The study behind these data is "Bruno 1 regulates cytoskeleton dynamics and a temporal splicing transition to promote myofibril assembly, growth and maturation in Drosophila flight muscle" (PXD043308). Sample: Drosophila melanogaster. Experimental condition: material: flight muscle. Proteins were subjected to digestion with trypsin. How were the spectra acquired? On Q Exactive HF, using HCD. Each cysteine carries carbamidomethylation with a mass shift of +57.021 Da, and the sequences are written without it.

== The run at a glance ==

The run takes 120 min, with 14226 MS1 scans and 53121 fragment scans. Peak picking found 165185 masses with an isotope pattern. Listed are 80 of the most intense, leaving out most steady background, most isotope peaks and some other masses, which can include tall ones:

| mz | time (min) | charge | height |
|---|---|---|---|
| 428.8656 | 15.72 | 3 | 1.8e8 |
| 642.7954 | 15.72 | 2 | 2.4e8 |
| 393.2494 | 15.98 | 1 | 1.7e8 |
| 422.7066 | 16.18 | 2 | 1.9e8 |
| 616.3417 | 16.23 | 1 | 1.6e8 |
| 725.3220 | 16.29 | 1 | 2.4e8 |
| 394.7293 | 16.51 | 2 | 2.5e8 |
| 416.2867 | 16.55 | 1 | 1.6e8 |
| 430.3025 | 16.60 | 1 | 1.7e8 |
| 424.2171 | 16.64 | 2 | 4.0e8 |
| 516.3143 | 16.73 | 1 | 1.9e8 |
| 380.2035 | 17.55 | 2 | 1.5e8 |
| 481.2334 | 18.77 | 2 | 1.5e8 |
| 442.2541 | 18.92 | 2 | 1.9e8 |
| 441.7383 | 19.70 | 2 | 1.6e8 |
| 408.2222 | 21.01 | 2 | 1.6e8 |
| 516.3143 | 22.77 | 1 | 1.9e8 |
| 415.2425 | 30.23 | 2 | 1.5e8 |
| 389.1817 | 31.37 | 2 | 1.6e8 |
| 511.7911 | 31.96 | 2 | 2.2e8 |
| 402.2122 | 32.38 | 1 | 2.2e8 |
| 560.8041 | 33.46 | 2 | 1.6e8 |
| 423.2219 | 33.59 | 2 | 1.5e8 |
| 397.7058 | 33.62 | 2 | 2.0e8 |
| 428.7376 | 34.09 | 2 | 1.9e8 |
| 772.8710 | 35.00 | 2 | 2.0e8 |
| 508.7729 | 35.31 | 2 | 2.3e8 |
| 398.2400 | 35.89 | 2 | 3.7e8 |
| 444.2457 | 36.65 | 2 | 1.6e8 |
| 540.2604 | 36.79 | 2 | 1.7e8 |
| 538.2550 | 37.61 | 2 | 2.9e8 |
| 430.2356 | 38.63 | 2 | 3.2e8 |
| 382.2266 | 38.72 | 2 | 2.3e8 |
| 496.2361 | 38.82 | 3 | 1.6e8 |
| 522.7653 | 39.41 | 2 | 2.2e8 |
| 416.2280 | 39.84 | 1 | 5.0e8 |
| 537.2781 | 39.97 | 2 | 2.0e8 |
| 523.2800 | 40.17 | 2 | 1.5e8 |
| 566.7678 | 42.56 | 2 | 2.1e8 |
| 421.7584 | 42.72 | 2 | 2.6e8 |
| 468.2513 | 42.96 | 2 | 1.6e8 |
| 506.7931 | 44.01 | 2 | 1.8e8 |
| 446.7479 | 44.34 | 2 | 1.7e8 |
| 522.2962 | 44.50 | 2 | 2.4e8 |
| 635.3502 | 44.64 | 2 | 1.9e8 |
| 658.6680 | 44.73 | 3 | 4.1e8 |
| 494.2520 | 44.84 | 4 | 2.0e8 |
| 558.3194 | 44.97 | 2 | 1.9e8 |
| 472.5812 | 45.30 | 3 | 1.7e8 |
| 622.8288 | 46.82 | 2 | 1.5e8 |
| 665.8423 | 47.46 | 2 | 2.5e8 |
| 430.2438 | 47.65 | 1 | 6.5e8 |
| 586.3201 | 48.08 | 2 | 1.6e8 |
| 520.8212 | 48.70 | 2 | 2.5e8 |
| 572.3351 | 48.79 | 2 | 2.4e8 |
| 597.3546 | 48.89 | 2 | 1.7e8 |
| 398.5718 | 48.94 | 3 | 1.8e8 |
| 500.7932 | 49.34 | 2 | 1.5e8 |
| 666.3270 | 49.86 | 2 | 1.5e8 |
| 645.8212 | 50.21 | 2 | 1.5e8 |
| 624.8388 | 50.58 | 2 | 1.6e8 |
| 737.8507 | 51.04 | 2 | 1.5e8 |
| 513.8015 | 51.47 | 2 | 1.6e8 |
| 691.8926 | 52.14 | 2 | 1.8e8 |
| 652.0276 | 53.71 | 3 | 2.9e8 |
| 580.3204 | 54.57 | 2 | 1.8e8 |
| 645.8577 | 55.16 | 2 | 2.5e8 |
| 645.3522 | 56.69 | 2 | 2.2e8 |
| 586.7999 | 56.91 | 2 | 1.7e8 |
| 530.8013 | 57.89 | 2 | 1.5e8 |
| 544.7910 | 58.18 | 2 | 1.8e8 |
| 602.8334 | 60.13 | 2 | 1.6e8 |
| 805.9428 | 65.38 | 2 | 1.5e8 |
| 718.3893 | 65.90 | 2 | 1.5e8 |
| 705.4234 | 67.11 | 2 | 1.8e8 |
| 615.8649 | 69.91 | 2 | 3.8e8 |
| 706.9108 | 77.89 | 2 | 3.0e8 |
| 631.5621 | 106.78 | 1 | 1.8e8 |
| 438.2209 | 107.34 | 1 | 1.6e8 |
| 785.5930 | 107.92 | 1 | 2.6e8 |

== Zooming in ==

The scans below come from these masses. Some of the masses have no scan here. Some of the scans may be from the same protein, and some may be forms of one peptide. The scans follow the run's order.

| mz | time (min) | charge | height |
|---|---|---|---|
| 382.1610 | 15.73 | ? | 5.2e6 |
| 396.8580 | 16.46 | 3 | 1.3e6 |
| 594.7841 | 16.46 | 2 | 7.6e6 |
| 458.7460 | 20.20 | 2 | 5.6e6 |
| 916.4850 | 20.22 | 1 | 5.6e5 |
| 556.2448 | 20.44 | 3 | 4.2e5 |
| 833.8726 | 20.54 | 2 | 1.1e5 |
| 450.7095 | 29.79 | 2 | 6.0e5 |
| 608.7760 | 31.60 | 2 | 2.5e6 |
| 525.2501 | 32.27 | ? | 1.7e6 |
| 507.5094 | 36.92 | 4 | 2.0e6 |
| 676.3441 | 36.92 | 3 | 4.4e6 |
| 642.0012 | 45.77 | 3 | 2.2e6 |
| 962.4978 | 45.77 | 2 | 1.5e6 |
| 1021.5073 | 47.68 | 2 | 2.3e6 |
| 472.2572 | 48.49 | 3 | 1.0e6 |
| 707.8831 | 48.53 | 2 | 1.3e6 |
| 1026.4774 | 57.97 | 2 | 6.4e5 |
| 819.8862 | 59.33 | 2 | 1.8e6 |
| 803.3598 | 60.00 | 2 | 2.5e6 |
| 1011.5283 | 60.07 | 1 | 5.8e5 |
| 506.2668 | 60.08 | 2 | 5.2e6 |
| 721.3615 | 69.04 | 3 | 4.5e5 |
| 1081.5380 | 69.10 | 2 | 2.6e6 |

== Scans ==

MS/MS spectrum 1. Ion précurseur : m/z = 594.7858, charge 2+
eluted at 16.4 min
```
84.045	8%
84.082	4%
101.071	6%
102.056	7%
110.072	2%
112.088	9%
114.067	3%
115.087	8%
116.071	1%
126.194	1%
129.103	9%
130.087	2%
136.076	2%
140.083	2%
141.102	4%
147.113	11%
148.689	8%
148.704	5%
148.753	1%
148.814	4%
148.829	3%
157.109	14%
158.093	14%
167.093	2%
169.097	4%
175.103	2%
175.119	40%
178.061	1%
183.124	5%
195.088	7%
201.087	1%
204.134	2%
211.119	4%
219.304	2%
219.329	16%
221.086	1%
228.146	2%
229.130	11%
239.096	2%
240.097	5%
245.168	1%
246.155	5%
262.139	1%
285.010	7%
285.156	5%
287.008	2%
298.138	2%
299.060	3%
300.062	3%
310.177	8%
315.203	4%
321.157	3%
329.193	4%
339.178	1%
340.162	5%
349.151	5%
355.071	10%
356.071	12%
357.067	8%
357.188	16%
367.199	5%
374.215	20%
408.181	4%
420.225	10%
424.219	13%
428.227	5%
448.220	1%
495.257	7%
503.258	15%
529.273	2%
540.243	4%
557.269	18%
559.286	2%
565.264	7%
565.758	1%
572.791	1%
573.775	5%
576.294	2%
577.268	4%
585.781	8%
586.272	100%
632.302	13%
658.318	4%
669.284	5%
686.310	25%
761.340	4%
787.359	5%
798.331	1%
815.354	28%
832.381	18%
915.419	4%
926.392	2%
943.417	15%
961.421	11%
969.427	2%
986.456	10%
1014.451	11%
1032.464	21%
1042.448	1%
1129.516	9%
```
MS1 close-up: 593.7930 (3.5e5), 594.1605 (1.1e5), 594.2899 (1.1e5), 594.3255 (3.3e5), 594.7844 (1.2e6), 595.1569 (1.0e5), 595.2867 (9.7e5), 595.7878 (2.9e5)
Proposed peptides:
  RAEAEEEQAR | secure
Peak identities:
* 84.045 = imm(E-H2O)
* 101.071 = imm(Q)
* 102.056 = imm(E)
* 112.088 = imm(R-NH3)
* 157.109 = y1-H2O
* 158.093 = y1-NH3
* 175.119 = y1
* 201.087 = int. AE
* 211.119 = b2-NH3
* 228.146 = b2
* 229.130 = y2-NH3
* 246.155 = y2
* 329.193 = a3
* 339.178 = b3-H2O
* 340.162 = b3-NH3
* 357.188 = b3
* 374.215 = y3
* 408.181 = b7(2+)
* 428.227 = b4
* 503.258 = y4
* 529.273 = a5
* 540.243 = b5-NH3
* 557.269 = b5
* 585.781 = p-H2O(2+)
* 586.272 = p-NH3(2+)
* 632.302 = y5
* 658.318 = a6
* 669.284 = b6-NH3
* 686.310 = b6
* 761.340 = y6
* 787.359 = a7
* 798.331 = b7-NH3
* 815.354 = b7
* 832.381 = y7
* 915.419 = a8
* 926.392 = b8-NH3
* 943.417 = b8
* 961.421 = y8
* 986.456 = a9
* 1014.451 = b9
* 1032.464 = y9

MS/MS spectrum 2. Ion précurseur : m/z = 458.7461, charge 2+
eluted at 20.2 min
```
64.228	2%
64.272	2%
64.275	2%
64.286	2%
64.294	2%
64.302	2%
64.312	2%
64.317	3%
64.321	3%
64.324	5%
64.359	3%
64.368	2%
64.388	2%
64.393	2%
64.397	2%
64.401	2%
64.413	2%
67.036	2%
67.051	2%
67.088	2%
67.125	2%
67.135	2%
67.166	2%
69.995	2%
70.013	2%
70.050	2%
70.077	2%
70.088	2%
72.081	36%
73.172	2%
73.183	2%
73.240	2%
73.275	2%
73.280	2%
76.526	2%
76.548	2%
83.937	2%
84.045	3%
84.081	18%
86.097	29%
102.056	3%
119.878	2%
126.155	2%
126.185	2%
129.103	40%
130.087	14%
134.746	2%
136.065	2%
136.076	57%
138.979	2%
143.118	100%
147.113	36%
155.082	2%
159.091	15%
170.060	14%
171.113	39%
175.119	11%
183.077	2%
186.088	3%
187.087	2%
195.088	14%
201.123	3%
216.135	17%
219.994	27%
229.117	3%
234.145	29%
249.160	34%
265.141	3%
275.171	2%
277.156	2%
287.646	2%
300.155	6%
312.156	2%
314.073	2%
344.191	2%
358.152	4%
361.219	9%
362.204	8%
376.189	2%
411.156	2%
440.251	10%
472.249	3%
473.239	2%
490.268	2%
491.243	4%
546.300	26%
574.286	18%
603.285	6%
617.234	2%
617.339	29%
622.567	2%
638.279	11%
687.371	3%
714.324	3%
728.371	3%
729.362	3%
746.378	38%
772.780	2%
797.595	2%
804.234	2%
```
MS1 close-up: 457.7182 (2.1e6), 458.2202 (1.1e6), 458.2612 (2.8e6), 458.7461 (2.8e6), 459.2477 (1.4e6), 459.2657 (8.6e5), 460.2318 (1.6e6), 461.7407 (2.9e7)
Proposed peptides:
  AVEAGQSVR | secure
Peak identities:
* 72.081 = imm(V)
* 84.045 = imm(E-H2O)
* 102.056 = imm(E)
* 143.118 = a2
* 171.113 = b2
* 175.119 = y1
* 265.141 = y5-NH3(2+)
* 300.155 = b3
* 344.191 = y3-NH3
* 361.219 = y3
* 472.249 = y4-NH3
* 546.300 = y5
* 617.339 = y6
* 728.371 = y7-H2O
* 746.378 = y7

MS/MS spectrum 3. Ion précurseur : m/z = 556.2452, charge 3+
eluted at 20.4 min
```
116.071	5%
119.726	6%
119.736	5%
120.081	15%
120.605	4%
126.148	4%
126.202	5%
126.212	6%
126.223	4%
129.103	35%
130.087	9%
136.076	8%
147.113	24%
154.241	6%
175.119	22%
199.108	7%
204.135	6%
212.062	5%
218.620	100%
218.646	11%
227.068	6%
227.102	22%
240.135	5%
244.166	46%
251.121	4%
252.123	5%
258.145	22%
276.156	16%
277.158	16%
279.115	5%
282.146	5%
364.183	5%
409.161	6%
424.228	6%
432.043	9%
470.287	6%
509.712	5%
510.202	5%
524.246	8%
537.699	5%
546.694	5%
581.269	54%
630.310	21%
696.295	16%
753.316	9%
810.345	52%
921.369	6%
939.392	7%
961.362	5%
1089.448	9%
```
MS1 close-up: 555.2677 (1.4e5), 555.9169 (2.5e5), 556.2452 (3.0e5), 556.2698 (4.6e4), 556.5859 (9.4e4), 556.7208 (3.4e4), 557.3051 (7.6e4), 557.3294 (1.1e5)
Proposed peptides:
  KKEDEPEGGDGGYER picked at isotope +1 | probable
Peak identities:
* 129.103 = b2(2+)
* 136.076 = imm(Y)
* 175.119 = y1
* 364.183 = b6(2+)
* 509.712 = y10-H2O(2+)
* 524.246 = y4
* 581.269 = y5
* 630.310 = b5
* 696.295 = y6
* 753.316 = y7
* 810.345 = y8
* 921.369 = y9-H2O

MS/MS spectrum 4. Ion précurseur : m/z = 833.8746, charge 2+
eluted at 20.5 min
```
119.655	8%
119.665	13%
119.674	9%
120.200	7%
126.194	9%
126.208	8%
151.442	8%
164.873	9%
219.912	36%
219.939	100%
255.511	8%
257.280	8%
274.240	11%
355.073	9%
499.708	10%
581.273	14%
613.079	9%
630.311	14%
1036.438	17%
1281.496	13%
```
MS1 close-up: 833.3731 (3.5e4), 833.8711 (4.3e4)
Proposed peptides:
  KKEDEPEGGDGGYER picked at isotope +1 | uncertain
Peak identities:
* 581.273 = y5
* 630.311 = b5
* 1036.438 = y10

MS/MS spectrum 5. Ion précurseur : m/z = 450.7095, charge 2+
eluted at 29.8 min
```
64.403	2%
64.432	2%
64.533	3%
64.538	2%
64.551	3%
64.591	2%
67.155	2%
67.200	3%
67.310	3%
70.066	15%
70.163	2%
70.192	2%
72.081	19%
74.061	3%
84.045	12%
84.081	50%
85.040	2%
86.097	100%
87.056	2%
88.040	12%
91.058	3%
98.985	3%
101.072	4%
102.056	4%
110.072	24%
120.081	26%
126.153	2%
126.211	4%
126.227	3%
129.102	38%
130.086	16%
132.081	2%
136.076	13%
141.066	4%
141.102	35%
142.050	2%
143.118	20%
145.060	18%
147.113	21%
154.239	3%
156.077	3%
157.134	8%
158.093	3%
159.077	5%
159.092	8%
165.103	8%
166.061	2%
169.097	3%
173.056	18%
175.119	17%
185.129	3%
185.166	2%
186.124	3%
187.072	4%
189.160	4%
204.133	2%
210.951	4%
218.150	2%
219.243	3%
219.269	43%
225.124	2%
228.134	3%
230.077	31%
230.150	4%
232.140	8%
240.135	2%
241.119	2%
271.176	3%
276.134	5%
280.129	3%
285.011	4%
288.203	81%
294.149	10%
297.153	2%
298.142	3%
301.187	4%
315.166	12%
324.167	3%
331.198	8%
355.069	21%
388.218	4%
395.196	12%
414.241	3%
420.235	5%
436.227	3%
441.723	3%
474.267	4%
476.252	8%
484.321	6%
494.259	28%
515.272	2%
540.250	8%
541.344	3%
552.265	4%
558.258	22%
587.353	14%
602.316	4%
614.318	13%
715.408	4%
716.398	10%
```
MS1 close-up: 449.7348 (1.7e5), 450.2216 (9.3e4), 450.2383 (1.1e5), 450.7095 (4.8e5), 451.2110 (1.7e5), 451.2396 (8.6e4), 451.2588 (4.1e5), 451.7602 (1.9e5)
Proposed peptides:
  DGGIYTM[Oxidation]K | secure
Peak identities:
* 74.061 = imm(T)
* 84.081 = imm(K-NH3)
* 86.097 = imm(L/I)
* 88.040 = a1
* 129.102 = y1-H2O
* 130.086 = y1-NH3
* 136.076 = imm(Y)
* 145.060 = a2
* 147.113 = y1
* 173.056 = b2
* 228.134 = int. GGI
* 230.077 = b3
* 230.150 = y2-CH4SO
* 294.149 = y2
* 331.198 = y3-CH4SO
* 395.196 = y3
* 494.259 = y4-CH4SO
* 540.250 = y4-H2O
* 558.258 = y4

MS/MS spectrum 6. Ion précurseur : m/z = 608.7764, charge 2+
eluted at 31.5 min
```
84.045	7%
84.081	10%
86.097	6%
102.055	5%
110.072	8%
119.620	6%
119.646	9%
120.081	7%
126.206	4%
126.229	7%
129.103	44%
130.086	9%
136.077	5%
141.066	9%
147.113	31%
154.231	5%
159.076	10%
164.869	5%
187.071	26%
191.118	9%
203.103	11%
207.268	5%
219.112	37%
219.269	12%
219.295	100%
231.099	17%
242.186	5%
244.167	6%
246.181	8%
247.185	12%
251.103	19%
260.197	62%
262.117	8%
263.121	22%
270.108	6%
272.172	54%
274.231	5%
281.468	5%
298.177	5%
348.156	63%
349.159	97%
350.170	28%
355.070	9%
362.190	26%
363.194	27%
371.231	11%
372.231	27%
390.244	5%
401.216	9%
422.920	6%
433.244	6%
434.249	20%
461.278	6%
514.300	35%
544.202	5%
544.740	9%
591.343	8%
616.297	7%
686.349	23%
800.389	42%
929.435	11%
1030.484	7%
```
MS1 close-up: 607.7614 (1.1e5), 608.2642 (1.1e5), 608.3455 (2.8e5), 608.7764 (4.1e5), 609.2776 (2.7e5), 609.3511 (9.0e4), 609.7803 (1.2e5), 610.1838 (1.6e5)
Proposed peptides:
  GETENGDIEPR | secure
Peak identities:
* 84.045 = imm(E-H2O)
* 86.097 = imm(L/I)
* 102.055 = imm(E)
* 159.076 = a2
* 187.071 = b2
* 270.108 = b3-H2O
* 272.172 = y2
* 401.216 = y3
* 514.300 = y4
* 686.349 = y6
* 800.389 = y7
* 929.435 = y8
* 1030.484 = y9

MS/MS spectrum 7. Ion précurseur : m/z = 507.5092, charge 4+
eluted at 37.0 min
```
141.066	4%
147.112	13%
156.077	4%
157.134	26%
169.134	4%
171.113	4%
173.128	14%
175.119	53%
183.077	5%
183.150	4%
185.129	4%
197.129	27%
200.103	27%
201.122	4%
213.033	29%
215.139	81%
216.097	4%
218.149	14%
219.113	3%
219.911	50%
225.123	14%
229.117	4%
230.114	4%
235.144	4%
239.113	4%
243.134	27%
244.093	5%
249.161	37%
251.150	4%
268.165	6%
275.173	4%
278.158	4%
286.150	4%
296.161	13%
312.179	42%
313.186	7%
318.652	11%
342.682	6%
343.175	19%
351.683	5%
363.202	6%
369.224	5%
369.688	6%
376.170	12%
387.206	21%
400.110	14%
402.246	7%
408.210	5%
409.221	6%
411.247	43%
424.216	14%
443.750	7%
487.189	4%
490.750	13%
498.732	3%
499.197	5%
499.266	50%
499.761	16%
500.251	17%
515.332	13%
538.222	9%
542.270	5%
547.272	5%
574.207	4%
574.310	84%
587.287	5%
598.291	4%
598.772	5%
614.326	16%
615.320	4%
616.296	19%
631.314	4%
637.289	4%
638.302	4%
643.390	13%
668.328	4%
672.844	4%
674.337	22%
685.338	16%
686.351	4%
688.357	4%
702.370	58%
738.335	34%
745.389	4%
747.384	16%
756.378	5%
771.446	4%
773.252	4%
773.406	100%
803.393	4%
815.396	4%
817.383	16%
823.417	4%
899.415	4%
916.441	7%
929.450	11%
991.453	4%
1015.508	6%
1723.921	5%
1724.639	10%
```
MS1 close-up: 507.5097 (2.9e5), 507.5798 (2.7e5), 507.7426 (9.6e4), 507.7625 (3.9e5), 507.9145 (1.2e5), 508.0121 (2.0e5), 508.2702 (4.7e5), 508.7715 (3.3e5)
Proposed peptides:
  LGSQSTTHTVVVDTTHTSR | probable
Peak identities:
* 171.113 = b2
* 175.119 = y1
* 351.683 = y6(2+)
* 363.202 = y3
* 499.266 = y9-H2O(2+)
* 500.251 = y4
* 668.328 = y12-NH3(2+)
* 685.338 = y6-NH3
* 817.383 = y7
* 899.415 = y8-NH3
* 916.441 = y8
* 1015.508 = y9

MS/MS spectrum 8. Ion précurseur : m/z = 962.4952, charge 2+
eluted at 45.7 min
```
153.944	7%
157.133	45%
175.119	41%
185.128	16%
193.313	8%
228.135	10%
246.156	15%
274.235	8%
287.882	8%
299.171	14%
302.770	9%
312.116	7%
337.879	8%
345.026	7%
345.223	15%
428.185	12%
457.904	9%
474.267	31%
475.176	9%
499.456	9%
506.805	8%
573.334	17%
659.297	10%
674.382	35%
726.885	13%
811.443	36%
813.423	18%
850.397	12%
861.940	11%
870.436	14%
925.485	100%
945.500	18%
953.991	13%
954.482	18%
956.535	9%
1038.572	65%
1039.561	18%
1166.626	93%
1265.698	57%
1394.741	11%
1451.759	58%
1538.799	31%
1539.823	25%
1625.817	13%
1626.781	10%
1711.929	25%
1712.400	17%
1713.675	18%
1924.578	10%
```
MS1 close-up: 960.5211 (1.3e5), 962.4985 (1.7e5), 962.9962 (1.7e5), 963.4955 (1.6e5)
Proposed peptides:
  AINSSGEVQINHTVEVAR | secure
Peak identities:
* 157.133 = a2
* 175.119 = y1
* 185.128 = b2
* 228.135 = int. IN
* 246.156 = y2
* 299.171 = b3
* 345.223 = y3
* 474.267 = y4
* 573.334 = y5
* 659.297 = b7
* 674.382 = y6
* 811.443 = y7
* 813.423 = y15(2+)
* 870.436 = y16(2+)
* 925.485 = y8
* 953.991 = p-NH3(2+)
* 1038.572 = y9
* 1166.626 = y10
* 1265.698 = y11
* 1394.741 = y12
* 1451.759 = y13
* 1538.799 = y14
* 1625.817 = y15

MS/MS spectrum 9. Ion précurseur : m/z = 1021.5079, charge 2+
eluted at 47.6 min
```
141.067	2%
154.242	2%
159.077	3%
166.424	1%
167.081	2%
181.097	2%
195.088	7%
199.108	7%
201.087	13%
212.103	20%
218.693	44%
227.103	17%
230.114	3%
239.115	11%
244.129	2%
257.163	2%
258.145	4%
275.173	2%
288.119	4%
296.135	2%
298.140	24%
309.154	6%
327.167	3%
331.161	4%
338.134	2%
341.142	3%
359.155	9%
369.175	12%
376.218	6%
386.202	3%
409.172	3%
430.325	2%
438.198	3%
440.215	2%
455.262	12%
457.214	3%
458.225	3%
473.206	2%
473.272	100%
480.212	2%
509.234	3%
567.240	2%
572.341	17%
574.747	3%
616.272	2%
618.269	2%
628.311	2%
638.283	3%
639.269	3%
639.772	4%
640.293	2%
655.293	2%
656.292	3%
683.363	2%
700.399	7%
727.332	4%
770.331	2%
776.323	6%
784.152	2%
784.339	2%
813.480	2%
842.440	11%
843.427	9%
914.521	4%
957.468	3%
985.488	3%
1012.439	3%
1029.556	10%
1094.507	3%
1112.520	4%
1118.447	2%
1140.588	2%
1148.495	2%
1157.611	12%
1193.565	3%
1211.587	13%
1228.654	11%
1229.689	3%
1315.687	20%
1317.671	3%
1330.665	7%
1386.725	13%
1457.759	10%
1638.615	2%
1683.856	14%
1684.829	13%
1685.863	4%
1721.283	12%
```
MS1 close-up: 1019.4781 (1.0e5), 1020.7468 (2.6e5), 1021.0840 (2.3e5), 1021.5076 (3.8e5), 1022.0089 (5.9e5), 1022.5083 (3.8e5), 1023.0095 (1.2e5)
Proposed peptides:
  ASAEPEAASAQDTLQVPTQK | secure
Peak identities:
* 141.067 = b2-H2O
* 159.077 = b2
* 181.097 = int. PT-H2O
* 199.108 = int. PT
* 201.087 = int. AE
* 212.103 = b3-H2O
* 227.103 = int. EP
* 230.114 = b3
* 257.163 = y2-H2O
* 258.145 = y2-NH3
* 275.173 = y2
* 288.119 = int. SAE
* 298.140 = int. AEP
* 309.154 = int. PTQ-H2O
* 327.167 = int. PTQ
* 331.161 = a4
* 341.142 = b4-H2O
* 359.155 = b4
* 369.175 = int. PEAA
* 376.218 = y3
* 438.198 = b5-H2O
* 455.262 = y4-H2O
* 458.225 = int. QDTL
* 473.272 = y4
* 567.240 = b6-H2O
* 572.341 = y5
* 638.283 = b7-H2O
* 656.292 = b7
* 700.399 = y6
* 727.332 = b8
* 813.480 = y7
* 842.440 = y16(2+)
* 914.521 = y8
* 1029.556 = y9
* 1140.588 = y10-NH3
* 1157.611 = y10
* 1228.654 = y11
* 1315.687 = y12
* 1386.725 = y13
* 1457.759 = y14
* 1683.856 = y16

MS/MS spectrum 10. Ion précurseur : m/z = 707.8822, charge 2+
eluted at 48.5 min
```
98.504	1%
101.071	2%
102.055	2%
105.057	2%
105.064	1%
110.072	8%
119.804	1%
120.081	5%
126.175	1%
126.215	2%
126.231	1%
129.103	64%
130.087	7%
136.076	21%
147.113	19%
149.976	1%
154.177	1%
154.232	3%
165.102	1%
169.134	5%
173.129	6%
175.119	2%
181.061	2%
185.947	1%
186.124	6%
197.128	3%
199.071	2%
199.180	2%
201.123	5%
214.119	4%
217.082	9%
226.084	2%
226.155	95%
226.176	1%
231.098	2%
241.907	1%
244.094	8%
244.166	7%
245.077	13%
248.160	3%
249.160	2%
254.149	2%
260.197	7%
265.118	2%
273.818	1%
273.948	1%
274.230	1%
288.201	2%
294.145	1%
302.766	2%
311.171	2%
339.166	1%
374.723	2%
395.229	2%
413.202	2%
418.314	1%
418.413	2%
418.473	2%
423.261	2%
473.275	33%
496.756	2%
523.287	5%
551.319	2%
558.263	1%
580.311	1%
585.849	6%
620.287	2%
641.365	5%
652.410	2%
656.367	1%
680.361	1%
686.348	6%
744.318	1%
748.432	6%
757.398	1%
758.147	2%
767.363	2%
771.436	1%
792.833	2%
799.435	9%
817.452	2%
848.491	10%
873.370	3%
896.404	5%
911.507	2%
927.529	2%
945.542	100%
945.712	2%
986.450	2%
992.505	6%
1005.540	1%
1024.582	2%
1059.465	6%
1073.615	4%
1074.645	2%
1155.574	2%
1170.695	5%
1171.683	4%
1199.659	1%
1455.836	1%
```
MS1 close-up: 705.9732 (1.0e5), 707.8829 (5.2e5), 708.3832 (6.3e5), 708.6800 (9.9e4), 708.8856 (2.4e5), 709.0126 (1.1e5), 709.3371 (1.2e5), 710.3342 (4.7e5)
Proposed peptides:
  DEPKPPSIQYIK | secure
Peak identities:
* 101.071 = imm(Q)
* 102.055 = imm(E)
* 129.103 = y1-H2O
* 130.087 = y1-NH3
* 136.076 = imm(Y)
* 147.113 = y1
* 173.129 = int. SI-CO
* 201.123 = int. SI
* 217.082 = a2
* 226.155 = int. PK
* 245.077 = b2
* 260.197 = y2
* 395.229 = int. PPSI
* 423.261 = y3
* 473.275 = y8(2+)
* 496.756 = b9(2+)
* 523.287 = int. PPSIQ
* 551.319 = y4
* 585.849 = y10(2+)
* 641.365 = y11-H2O(2+)
* 686.348 = int. PPSIQY
* 848.491 = y7
* 927.529 = y8-H2O
* 945.542 = y8
* 992.505 = b9
* 1155.574 = b10
* 1170.695 = y10

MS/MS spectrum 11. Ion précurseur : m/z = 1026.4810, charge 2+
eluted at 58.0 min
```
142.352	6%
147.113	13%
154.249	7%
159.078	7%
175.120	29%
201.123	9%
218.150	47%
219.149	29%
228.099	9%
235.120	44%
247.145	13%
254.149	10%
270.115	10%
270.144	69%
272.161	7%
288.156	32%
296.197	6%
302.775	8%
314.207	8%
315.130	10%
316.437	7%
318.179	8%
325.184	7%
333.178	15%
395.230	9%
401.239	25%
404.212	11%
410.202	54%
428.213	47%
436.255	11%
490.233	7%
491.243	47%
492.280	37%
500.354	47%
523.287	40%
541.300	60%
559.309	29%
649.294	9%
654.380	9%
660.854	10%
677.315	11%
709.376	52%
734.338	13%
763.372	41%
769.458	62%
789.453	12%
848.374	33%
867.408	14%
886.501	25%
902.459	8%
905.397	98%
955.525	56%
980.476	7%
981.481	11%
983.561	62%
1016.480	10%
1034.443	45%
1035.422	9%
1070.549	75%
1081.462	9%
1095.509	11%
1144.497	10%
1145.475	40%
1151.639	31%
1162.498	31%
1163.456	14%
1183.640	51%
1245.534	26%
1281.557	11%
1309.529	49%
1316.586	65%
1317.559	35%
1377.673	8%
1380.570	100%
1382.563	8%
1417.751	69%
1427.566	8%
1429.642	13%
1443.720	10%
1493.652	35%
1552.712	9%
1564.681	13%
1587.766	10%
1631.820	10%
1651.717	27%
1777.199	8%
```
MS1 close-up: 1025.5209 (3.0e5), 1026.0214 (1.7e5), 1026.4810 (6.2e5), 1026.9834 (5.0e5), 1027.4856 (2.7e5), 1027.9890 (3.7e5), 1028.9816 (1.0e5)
Proposed peptides:
  SSILSAIAM[Oxidation]QEGGGGGESADAK | secure
Peak identities:
* 147.113 = y1
* 201.123 = y2-NH3
* 218.150 = y2
* 254.149 = int. LSA-H2O
* 270.144 = b3-H2O
* 272.161 = int. LSA
* 288.156 = b3
* 296.197 = int. SIL-H2O
* 314.207 = int. SIL
* 315.130 = int. QEG
* 333.178 = y3
* 401.239 = b4
* 404.212 = y4
* 491.243 = y5
* 541.300 = b6-H2O
* 559.309 = b6
* 654.380 = b7-H2O
* 677.315 = y7
* 734.338 = y8
* 848.374 = y10
* 905.397 = y11
* 1034.443 = y12
* 1144.497 = y13-H2O
* 1145.475 = y13-NH3
* 1162.498 = y13
* 1245.534 = y14-CH4SO
* 1309.529 = y14
* 1380.570 = y15
* 1493.652 = y16
* 1564.681 = y17
* 1651.717 = y18

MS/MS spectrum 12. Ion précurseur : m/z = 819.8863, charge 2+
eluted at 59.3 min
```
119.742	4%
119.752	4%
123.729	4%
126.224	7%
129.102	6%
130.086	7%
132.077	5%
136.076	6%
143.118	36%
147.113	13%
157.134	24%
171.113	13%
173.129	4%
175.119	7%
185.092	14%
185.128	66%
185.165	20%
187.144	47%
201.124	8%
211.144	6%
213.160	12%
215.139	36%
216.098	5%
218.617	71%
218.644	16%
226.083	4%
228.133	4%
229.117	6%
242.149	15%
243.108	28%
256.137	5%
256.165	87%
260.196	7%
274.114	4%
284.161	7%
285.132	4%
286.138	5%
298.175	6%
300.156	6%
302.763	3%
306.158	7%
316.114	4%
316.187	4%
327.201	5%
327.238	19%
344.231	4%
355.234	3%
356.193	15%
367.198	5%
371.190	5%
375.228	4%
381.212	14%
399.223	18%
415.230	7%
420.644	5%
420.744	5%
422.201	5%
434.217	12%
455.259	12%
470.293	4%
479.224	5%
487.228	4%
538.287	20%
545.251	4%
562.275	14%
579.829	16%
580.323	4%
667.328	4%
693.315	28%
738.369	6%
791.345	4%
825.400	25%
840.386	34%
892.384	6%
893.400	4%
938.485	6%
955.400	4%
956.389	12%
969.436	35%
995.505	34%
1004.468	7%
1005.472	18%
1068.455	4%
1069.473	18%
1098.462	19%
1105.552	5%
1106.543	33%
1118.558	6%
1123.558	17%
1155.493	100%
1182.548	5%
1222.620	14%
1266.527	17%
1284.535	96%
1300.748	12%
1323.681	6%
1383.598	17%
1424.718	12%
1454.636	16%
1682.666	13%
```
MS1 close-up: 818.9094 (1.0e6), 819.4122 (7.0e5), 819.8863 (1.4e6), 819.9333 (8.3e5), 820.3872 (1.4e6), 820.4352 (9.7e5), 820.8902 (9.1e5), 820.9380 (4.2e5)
Proposed peptides:
  IAAVEGEEFMQQMR | secure
Peak identities:
* 157.134 = a2
* 175.119 = y1
* 185.128 = b2
* 242.149 = int. AAV
* 256.165 = b3
* 286.138 = int. VEG
* 300.156 = int. AVE
* 306.158 = y2
* 316.114 = int. EGE
* 327.238 = a4
* 355.234 = b4
* 371.190 = int. AAVE
* 434.217 = y3
* 545.251 = y4-NH3
* 562.275 = y4
* 693.315 = y5
* 840.386 = y6
* 969.436 = y7
* 1098.462 = y8
* 1155.493 = y9
* 1266.527 = y10-H2O
* 1284.535 = y10
* 1383.598 = y11
* 1454.636 = y12

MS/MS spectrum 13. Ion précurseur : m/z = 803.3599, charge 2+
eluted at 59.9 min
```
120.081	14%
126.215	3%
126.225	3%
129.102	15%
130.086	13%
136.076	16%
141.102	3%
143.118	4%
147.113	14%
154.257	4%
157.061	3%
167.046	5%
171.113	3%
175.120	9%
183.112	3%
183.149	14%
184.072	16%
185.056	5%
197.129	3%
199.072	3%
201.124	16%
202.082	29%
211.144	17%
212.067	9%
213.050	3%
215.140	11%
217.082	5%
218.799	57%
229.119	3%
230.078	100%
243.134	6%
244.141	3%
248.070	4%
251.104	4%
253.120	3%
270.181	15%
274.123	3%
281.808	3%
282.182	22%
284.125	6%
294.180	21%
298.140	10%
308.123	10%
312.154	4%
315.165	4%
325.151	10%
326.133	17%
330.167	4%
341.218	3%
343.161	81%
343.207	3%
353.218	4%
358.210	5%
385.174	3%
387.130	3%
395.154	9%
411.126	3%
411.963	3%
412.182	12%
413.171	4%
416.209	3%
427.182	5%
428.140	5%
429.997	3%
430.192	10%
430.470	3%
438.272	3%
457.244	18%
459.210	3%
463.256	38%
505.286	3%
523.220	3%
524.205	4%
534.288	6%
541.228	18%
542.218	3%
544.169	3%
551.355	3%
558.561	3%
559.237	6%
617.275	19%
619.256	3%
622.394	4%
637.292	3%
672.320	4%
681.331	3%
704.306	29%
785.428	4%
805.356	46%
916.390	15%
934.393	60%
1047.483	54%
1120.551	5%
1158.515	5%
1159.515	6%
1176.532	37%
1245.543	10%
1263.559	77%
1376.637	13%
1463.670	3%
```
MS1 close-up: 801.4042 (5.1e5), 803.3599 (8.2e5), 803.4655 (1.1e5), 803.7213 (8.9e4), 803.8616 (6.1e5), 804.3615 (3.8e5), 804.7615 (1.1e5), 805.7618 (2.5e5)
Proposed peptides:
  NDLSEIETSCYFK | secure
Peak identities:
* 120.081 = imm(F)
* 129.102 = y1-H2O
* 130.086 = y1-NH3
* 136.076 = imm(Y)
* 147.113 = y1
* 183.112 = int. LS-H2O
* 199.072 = int. SE-H2O
* 201.124 = int. LS
* 202.082 = a2
* 212.067 = b2-H2O
* 213.050 = b2-NH3
* 215.140 = int. EI-CO
* 217.082 = int. SE
* 229.119 = int. DL
* 230.078 = b2
* 243.134 = int. EI
* 248.070 = int. SC
* 294.180 = y2
* 312.154 = int. LSE-H2O
* 315.165 = a3
* 325.151 = b3-H2O
* 326.133 = b3-NH3
* 330.167 = int. LSE
* 343.161 = b3
* 412.182 = b4-H2O
* 413.171 = b4-NH3
* 430.192 = b4
* 457.244 = y3
* 459.210 = int. SEIE
* 541.228 = b5-H2O
* 559.237 = b5
* 617.275 = y4
* 672.320 = b6
* 704.306 = y5
* 805.356 = y6
* 916.390 = y7-H2O
* 934.393 = y7
* 1047.483 = y8
* 1158.515 = y9-H2O
* 1159.515 = y9-H2O 13C
* 1176.532 = y9
* 1245.543 = y10-H2O
* 1263.559 = y10
* 1376.637 = y11

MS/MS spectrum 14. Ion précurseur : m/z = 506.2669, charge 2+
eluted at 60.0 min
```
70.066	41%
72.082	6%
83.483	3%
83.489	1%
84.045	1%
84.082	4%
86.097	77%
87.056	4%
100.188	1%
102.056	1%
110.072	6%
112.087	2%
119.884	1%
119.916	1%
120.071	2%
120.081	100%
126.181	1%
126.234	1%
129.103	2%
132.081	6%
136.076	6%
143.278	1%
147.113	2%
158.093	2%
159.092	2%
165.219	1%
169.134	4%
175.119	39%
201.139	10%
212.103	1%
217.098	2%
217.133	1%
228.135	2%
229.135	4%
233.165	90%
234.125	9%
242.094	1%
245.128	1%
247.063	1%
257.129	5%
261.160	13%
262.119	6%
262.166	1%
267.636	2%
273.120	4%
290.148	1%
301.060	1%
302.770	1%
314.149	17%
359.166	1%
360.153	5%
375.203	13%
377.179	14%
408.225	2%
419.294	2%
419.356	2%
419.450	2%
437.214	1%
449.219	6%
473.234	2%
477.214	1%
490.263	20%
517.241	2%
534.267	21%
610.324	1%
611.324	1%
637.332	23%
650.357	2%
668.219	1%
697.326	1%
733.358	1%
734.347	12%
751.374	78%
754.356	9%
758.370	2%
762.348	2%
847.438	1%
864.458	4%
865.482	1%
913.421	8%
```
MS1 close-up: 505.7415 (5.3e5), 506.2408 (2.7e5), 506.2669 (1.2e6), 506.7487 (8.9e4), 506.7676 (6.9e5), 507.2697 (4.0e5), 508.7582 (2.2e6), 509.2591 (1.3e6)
Proposed peptides:
  FINFLSDR | secure
Peak identities:
* 86.097 = imm(L/I)
* 87.056 = imm(N)
* 112.087 = imm(R-NH3)
* 120.081 = imm(F)
* 158.093 = y1-NH3
* 175.119 = y1
* 228.135 = int. IN
* 233.165 = a2
* 234.125 = int. NF-CO
* 261.160 = b2
* 262.119 = int. NF
* 273.120 = y2-NH3
* 290.148 = y2
* 359.166 = y3-H2O
* 360.153 = y3-NH3
* 375.203 = b3
* 377.179 = y3
* 473.234 = y4-NH3
* 490.263 = y4
* 637.332 = y5
* 733.358 = y6-H2O
* 734.347 = y6-NH3
* 751.374 = y6
* 847.438 = y7-NH3
* 864.458 = y7

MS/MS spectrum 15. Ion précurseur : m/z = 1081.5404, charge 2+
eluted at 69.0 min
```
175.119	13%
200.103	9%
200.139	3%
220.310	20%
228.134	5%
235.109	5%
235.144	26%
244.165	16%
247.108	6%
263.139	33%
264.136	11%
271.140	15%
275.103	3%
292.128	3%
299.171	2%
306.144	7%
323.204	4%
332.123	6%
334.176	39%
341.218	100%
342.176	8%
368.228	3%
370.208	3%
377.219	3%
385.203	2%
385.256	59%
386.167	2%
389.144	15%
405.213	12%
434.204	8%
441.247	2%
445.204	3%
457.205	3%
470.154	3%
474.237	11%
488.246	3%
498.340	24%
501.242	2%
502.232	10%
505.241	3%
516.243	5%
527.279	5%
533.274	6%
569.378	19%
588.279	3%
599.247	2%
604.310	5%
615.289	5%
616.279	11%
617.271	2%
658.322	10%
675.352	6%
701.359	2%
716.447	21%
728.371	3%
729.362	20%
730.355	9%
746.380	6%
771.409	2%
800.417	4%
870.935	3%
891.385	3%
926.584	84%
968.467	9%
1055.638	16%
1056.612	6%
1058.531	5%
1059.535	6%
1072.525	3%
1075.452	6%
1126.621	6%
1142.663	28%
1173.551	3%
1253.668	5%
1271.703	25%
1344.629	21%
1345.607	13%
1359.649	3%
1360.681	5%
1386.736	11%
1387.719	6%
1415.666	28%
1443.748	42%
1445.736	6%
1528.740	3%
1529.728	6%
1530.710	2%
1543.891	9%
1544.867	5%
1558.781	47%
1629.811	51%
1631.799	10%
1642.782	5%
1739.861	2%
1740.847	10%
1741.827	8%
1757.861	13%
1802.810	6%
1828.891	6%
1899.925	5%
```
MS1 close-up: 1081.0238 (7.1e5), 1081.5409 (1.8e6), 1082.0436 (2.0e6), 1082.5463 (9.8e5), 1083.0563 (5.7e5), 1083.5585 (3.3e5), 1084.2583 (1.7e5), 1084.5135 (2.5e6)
Proposed peptides:
  VYAAQADGDESEPIFALPLR | secure
Peak identities:
* 175.119 = y1
* 200.103 = int. AQ
* 235.109 = int. YA
* 235.144 = a2
* 263.139 = b2
* 271.140 = int. AAQ
* 306.144 = int. YAA
* 334.176 = b3
* 342.176 = int. AAQA
* 368.228 = y3-NH3
* 377.219 = a4
* 385.256 = y3
* 386.167 = int. AQAD
* 405.213 = b4
* 434.204 = int. YAAQ
* 498.340 = y4
* 516.243 = b5-NH3
* 533.274 = b5
* 569.378 = y5
* 604.310 = b6
* 716.447 = y6
* 870.935 = y16-NH3(2+)
* 891.385 = b9
* 926.584 = y8
* 1142.663 = y10
* 1271.703 = y11
* 1386.736 = y12
* 1443.748 = y13
* 1558.781 = y14
* 1629.811 = y15
* 1739.861 = y16-H2O
* 1740.847 = y16-NH3
* 1757.861 = y16
* 1828.891 = y17
Probable second peptide in the scan: QYGGLNIAGNDWTIMADPPK, 2+, precursor 1081.03. Ions: y2 244.165, b2 292.128, y3 341.218, y5 527.279, y6 658.322, b7 746.380, y7 771.409, y9 1058.531, y12 1344.629, y13 1415.666, y14 1528.740, y15 1642.782

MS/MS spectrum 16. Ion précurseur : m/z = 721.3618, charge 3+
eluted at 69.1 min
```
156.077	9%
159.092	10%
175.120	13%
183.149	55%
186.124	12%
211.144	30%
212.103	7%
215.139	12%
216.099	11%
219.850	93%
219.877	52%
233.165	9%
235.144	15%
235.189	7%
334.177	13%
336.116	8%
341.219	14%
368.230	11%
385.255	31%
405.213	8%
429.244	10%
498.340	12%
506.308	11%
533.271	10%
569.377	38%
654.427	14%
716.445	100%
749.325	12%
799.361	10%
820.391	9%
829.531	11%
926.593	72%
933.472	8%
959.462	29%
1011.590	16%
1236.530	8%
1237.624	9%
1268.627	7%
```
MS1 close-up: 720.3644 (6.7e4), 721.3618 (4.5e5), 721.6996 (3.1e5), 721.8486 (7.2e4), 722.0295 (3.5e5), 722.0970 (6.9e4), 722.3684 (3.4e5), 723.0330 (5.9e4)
The same neutral mass as scan 15, in a different charge state and at about the same time. The peaks in common include that scan's b4, b5, y1, y3, y4, y5, y6 and y8.
Proposed peptides:
  VYAAQADGDESEPIFALPLR | secure
Peak identities:
* 175.120 = y1
* 183.149 = int. PI-CO
* 211.144 = int. PI
* 235.144 = a2
* 334.177 = b3
* 368.230 = y3-NH3
* 385.255 = y3
* 405.213 = b4
* 498.340 = y4
* 533.271 = b5
* 569.377 = y5
* 716.445 = y6
* 829.531 = y7
* 926.593 = y8

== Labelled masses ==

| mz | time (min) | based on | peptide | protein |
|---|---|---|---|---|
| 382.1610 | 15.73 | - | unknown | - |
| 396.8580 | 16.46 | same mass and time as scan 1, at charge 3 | RAEAEEEQAR | Strn-Mlck |
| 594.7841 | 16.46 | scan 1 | RAEAEEEQAR | Strn-Mlck |
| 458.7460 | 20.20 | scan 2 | AVEAGQSVR | Strn-Mlck |
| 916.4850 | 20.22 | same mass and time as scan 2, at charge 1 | AVEAGQSVR | Strn-Mlck |
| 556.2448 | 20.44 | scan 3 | KKEDEPEGGDGGYER picked at isotope +1 | Strn-Mlck |
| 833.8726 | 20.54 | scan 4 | KKEDEPEGGDGGYER picked at isotope +1 (uncertain) | Strn-Mlck, if the peptide is right |
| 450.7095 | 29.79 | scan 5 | DGGIYTM[Oxidation]K | Strn-Mlck |
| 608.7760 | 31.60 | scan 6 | GETENGDIEPR | Strn-Mlck |
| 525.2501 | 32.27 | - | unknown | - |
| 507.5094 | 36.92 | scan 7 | LGSQSTTHTVVVDTTHTSR | Strn-Mlck |
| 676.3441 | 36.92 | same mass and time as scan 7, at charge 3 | LGSQSTTHTVVVDTTHTSR | Strn-Mlck |
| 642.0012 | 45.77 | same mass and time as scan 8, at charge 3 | AINSSGEVQINHTVEVAR | Strn-Mlck |
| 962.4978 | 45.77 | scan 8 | AINSSGEVQINHTVEVAR | Strn-Mlck |
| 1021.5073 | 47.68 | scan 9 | ASAEPEAASAQDTLQVPTQK | Strn-Mlck |
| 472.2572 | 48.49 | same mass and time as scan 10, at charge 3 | DEPKPPSIQYIK | Strn-Mlck |
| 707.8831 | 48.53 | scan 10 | DEPKPPSIQYIK | Strn-Mlck |
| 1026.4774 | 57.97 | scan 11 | SSILSAIAM[Oxidation]QEGGGGGESADAK | Strn-Mlck |
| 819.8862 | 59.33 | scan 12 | IAAVEGEEFMQQMR | Strn-Mlck |
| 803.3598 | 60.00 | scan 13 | NDLSEIETSCYFK | Strn-Mlck |
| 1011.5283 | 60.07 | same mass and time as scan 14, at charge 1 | FINFLSDR | Strn-Mlck |
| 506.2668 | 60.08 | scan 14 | FINFLSDR | Strn-Mlck |
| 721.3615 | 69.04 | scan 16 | VYAAQADGDESEPIFALPLR | Strn-Mlck |
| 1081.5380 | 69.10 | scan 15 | VYAAQADGDESEPIFALPLR | Strn-Mlck |

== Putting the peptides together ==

- Scans 1, 2, 3, 5, 6, 7, 8, 9, 10, 11, 12, 13, 14, 15 and 16: 14 peptides of Stretchin-Mlck, isoform R (Strn-Mlck, A1ZA73). These scans cover residues 2-32, 416-429, 458-474, 550-561, 621-646, 688-697, 790-822, 894-912, 914-935 and 942-956 of its 1918 residues. Scan 4 may belong here too.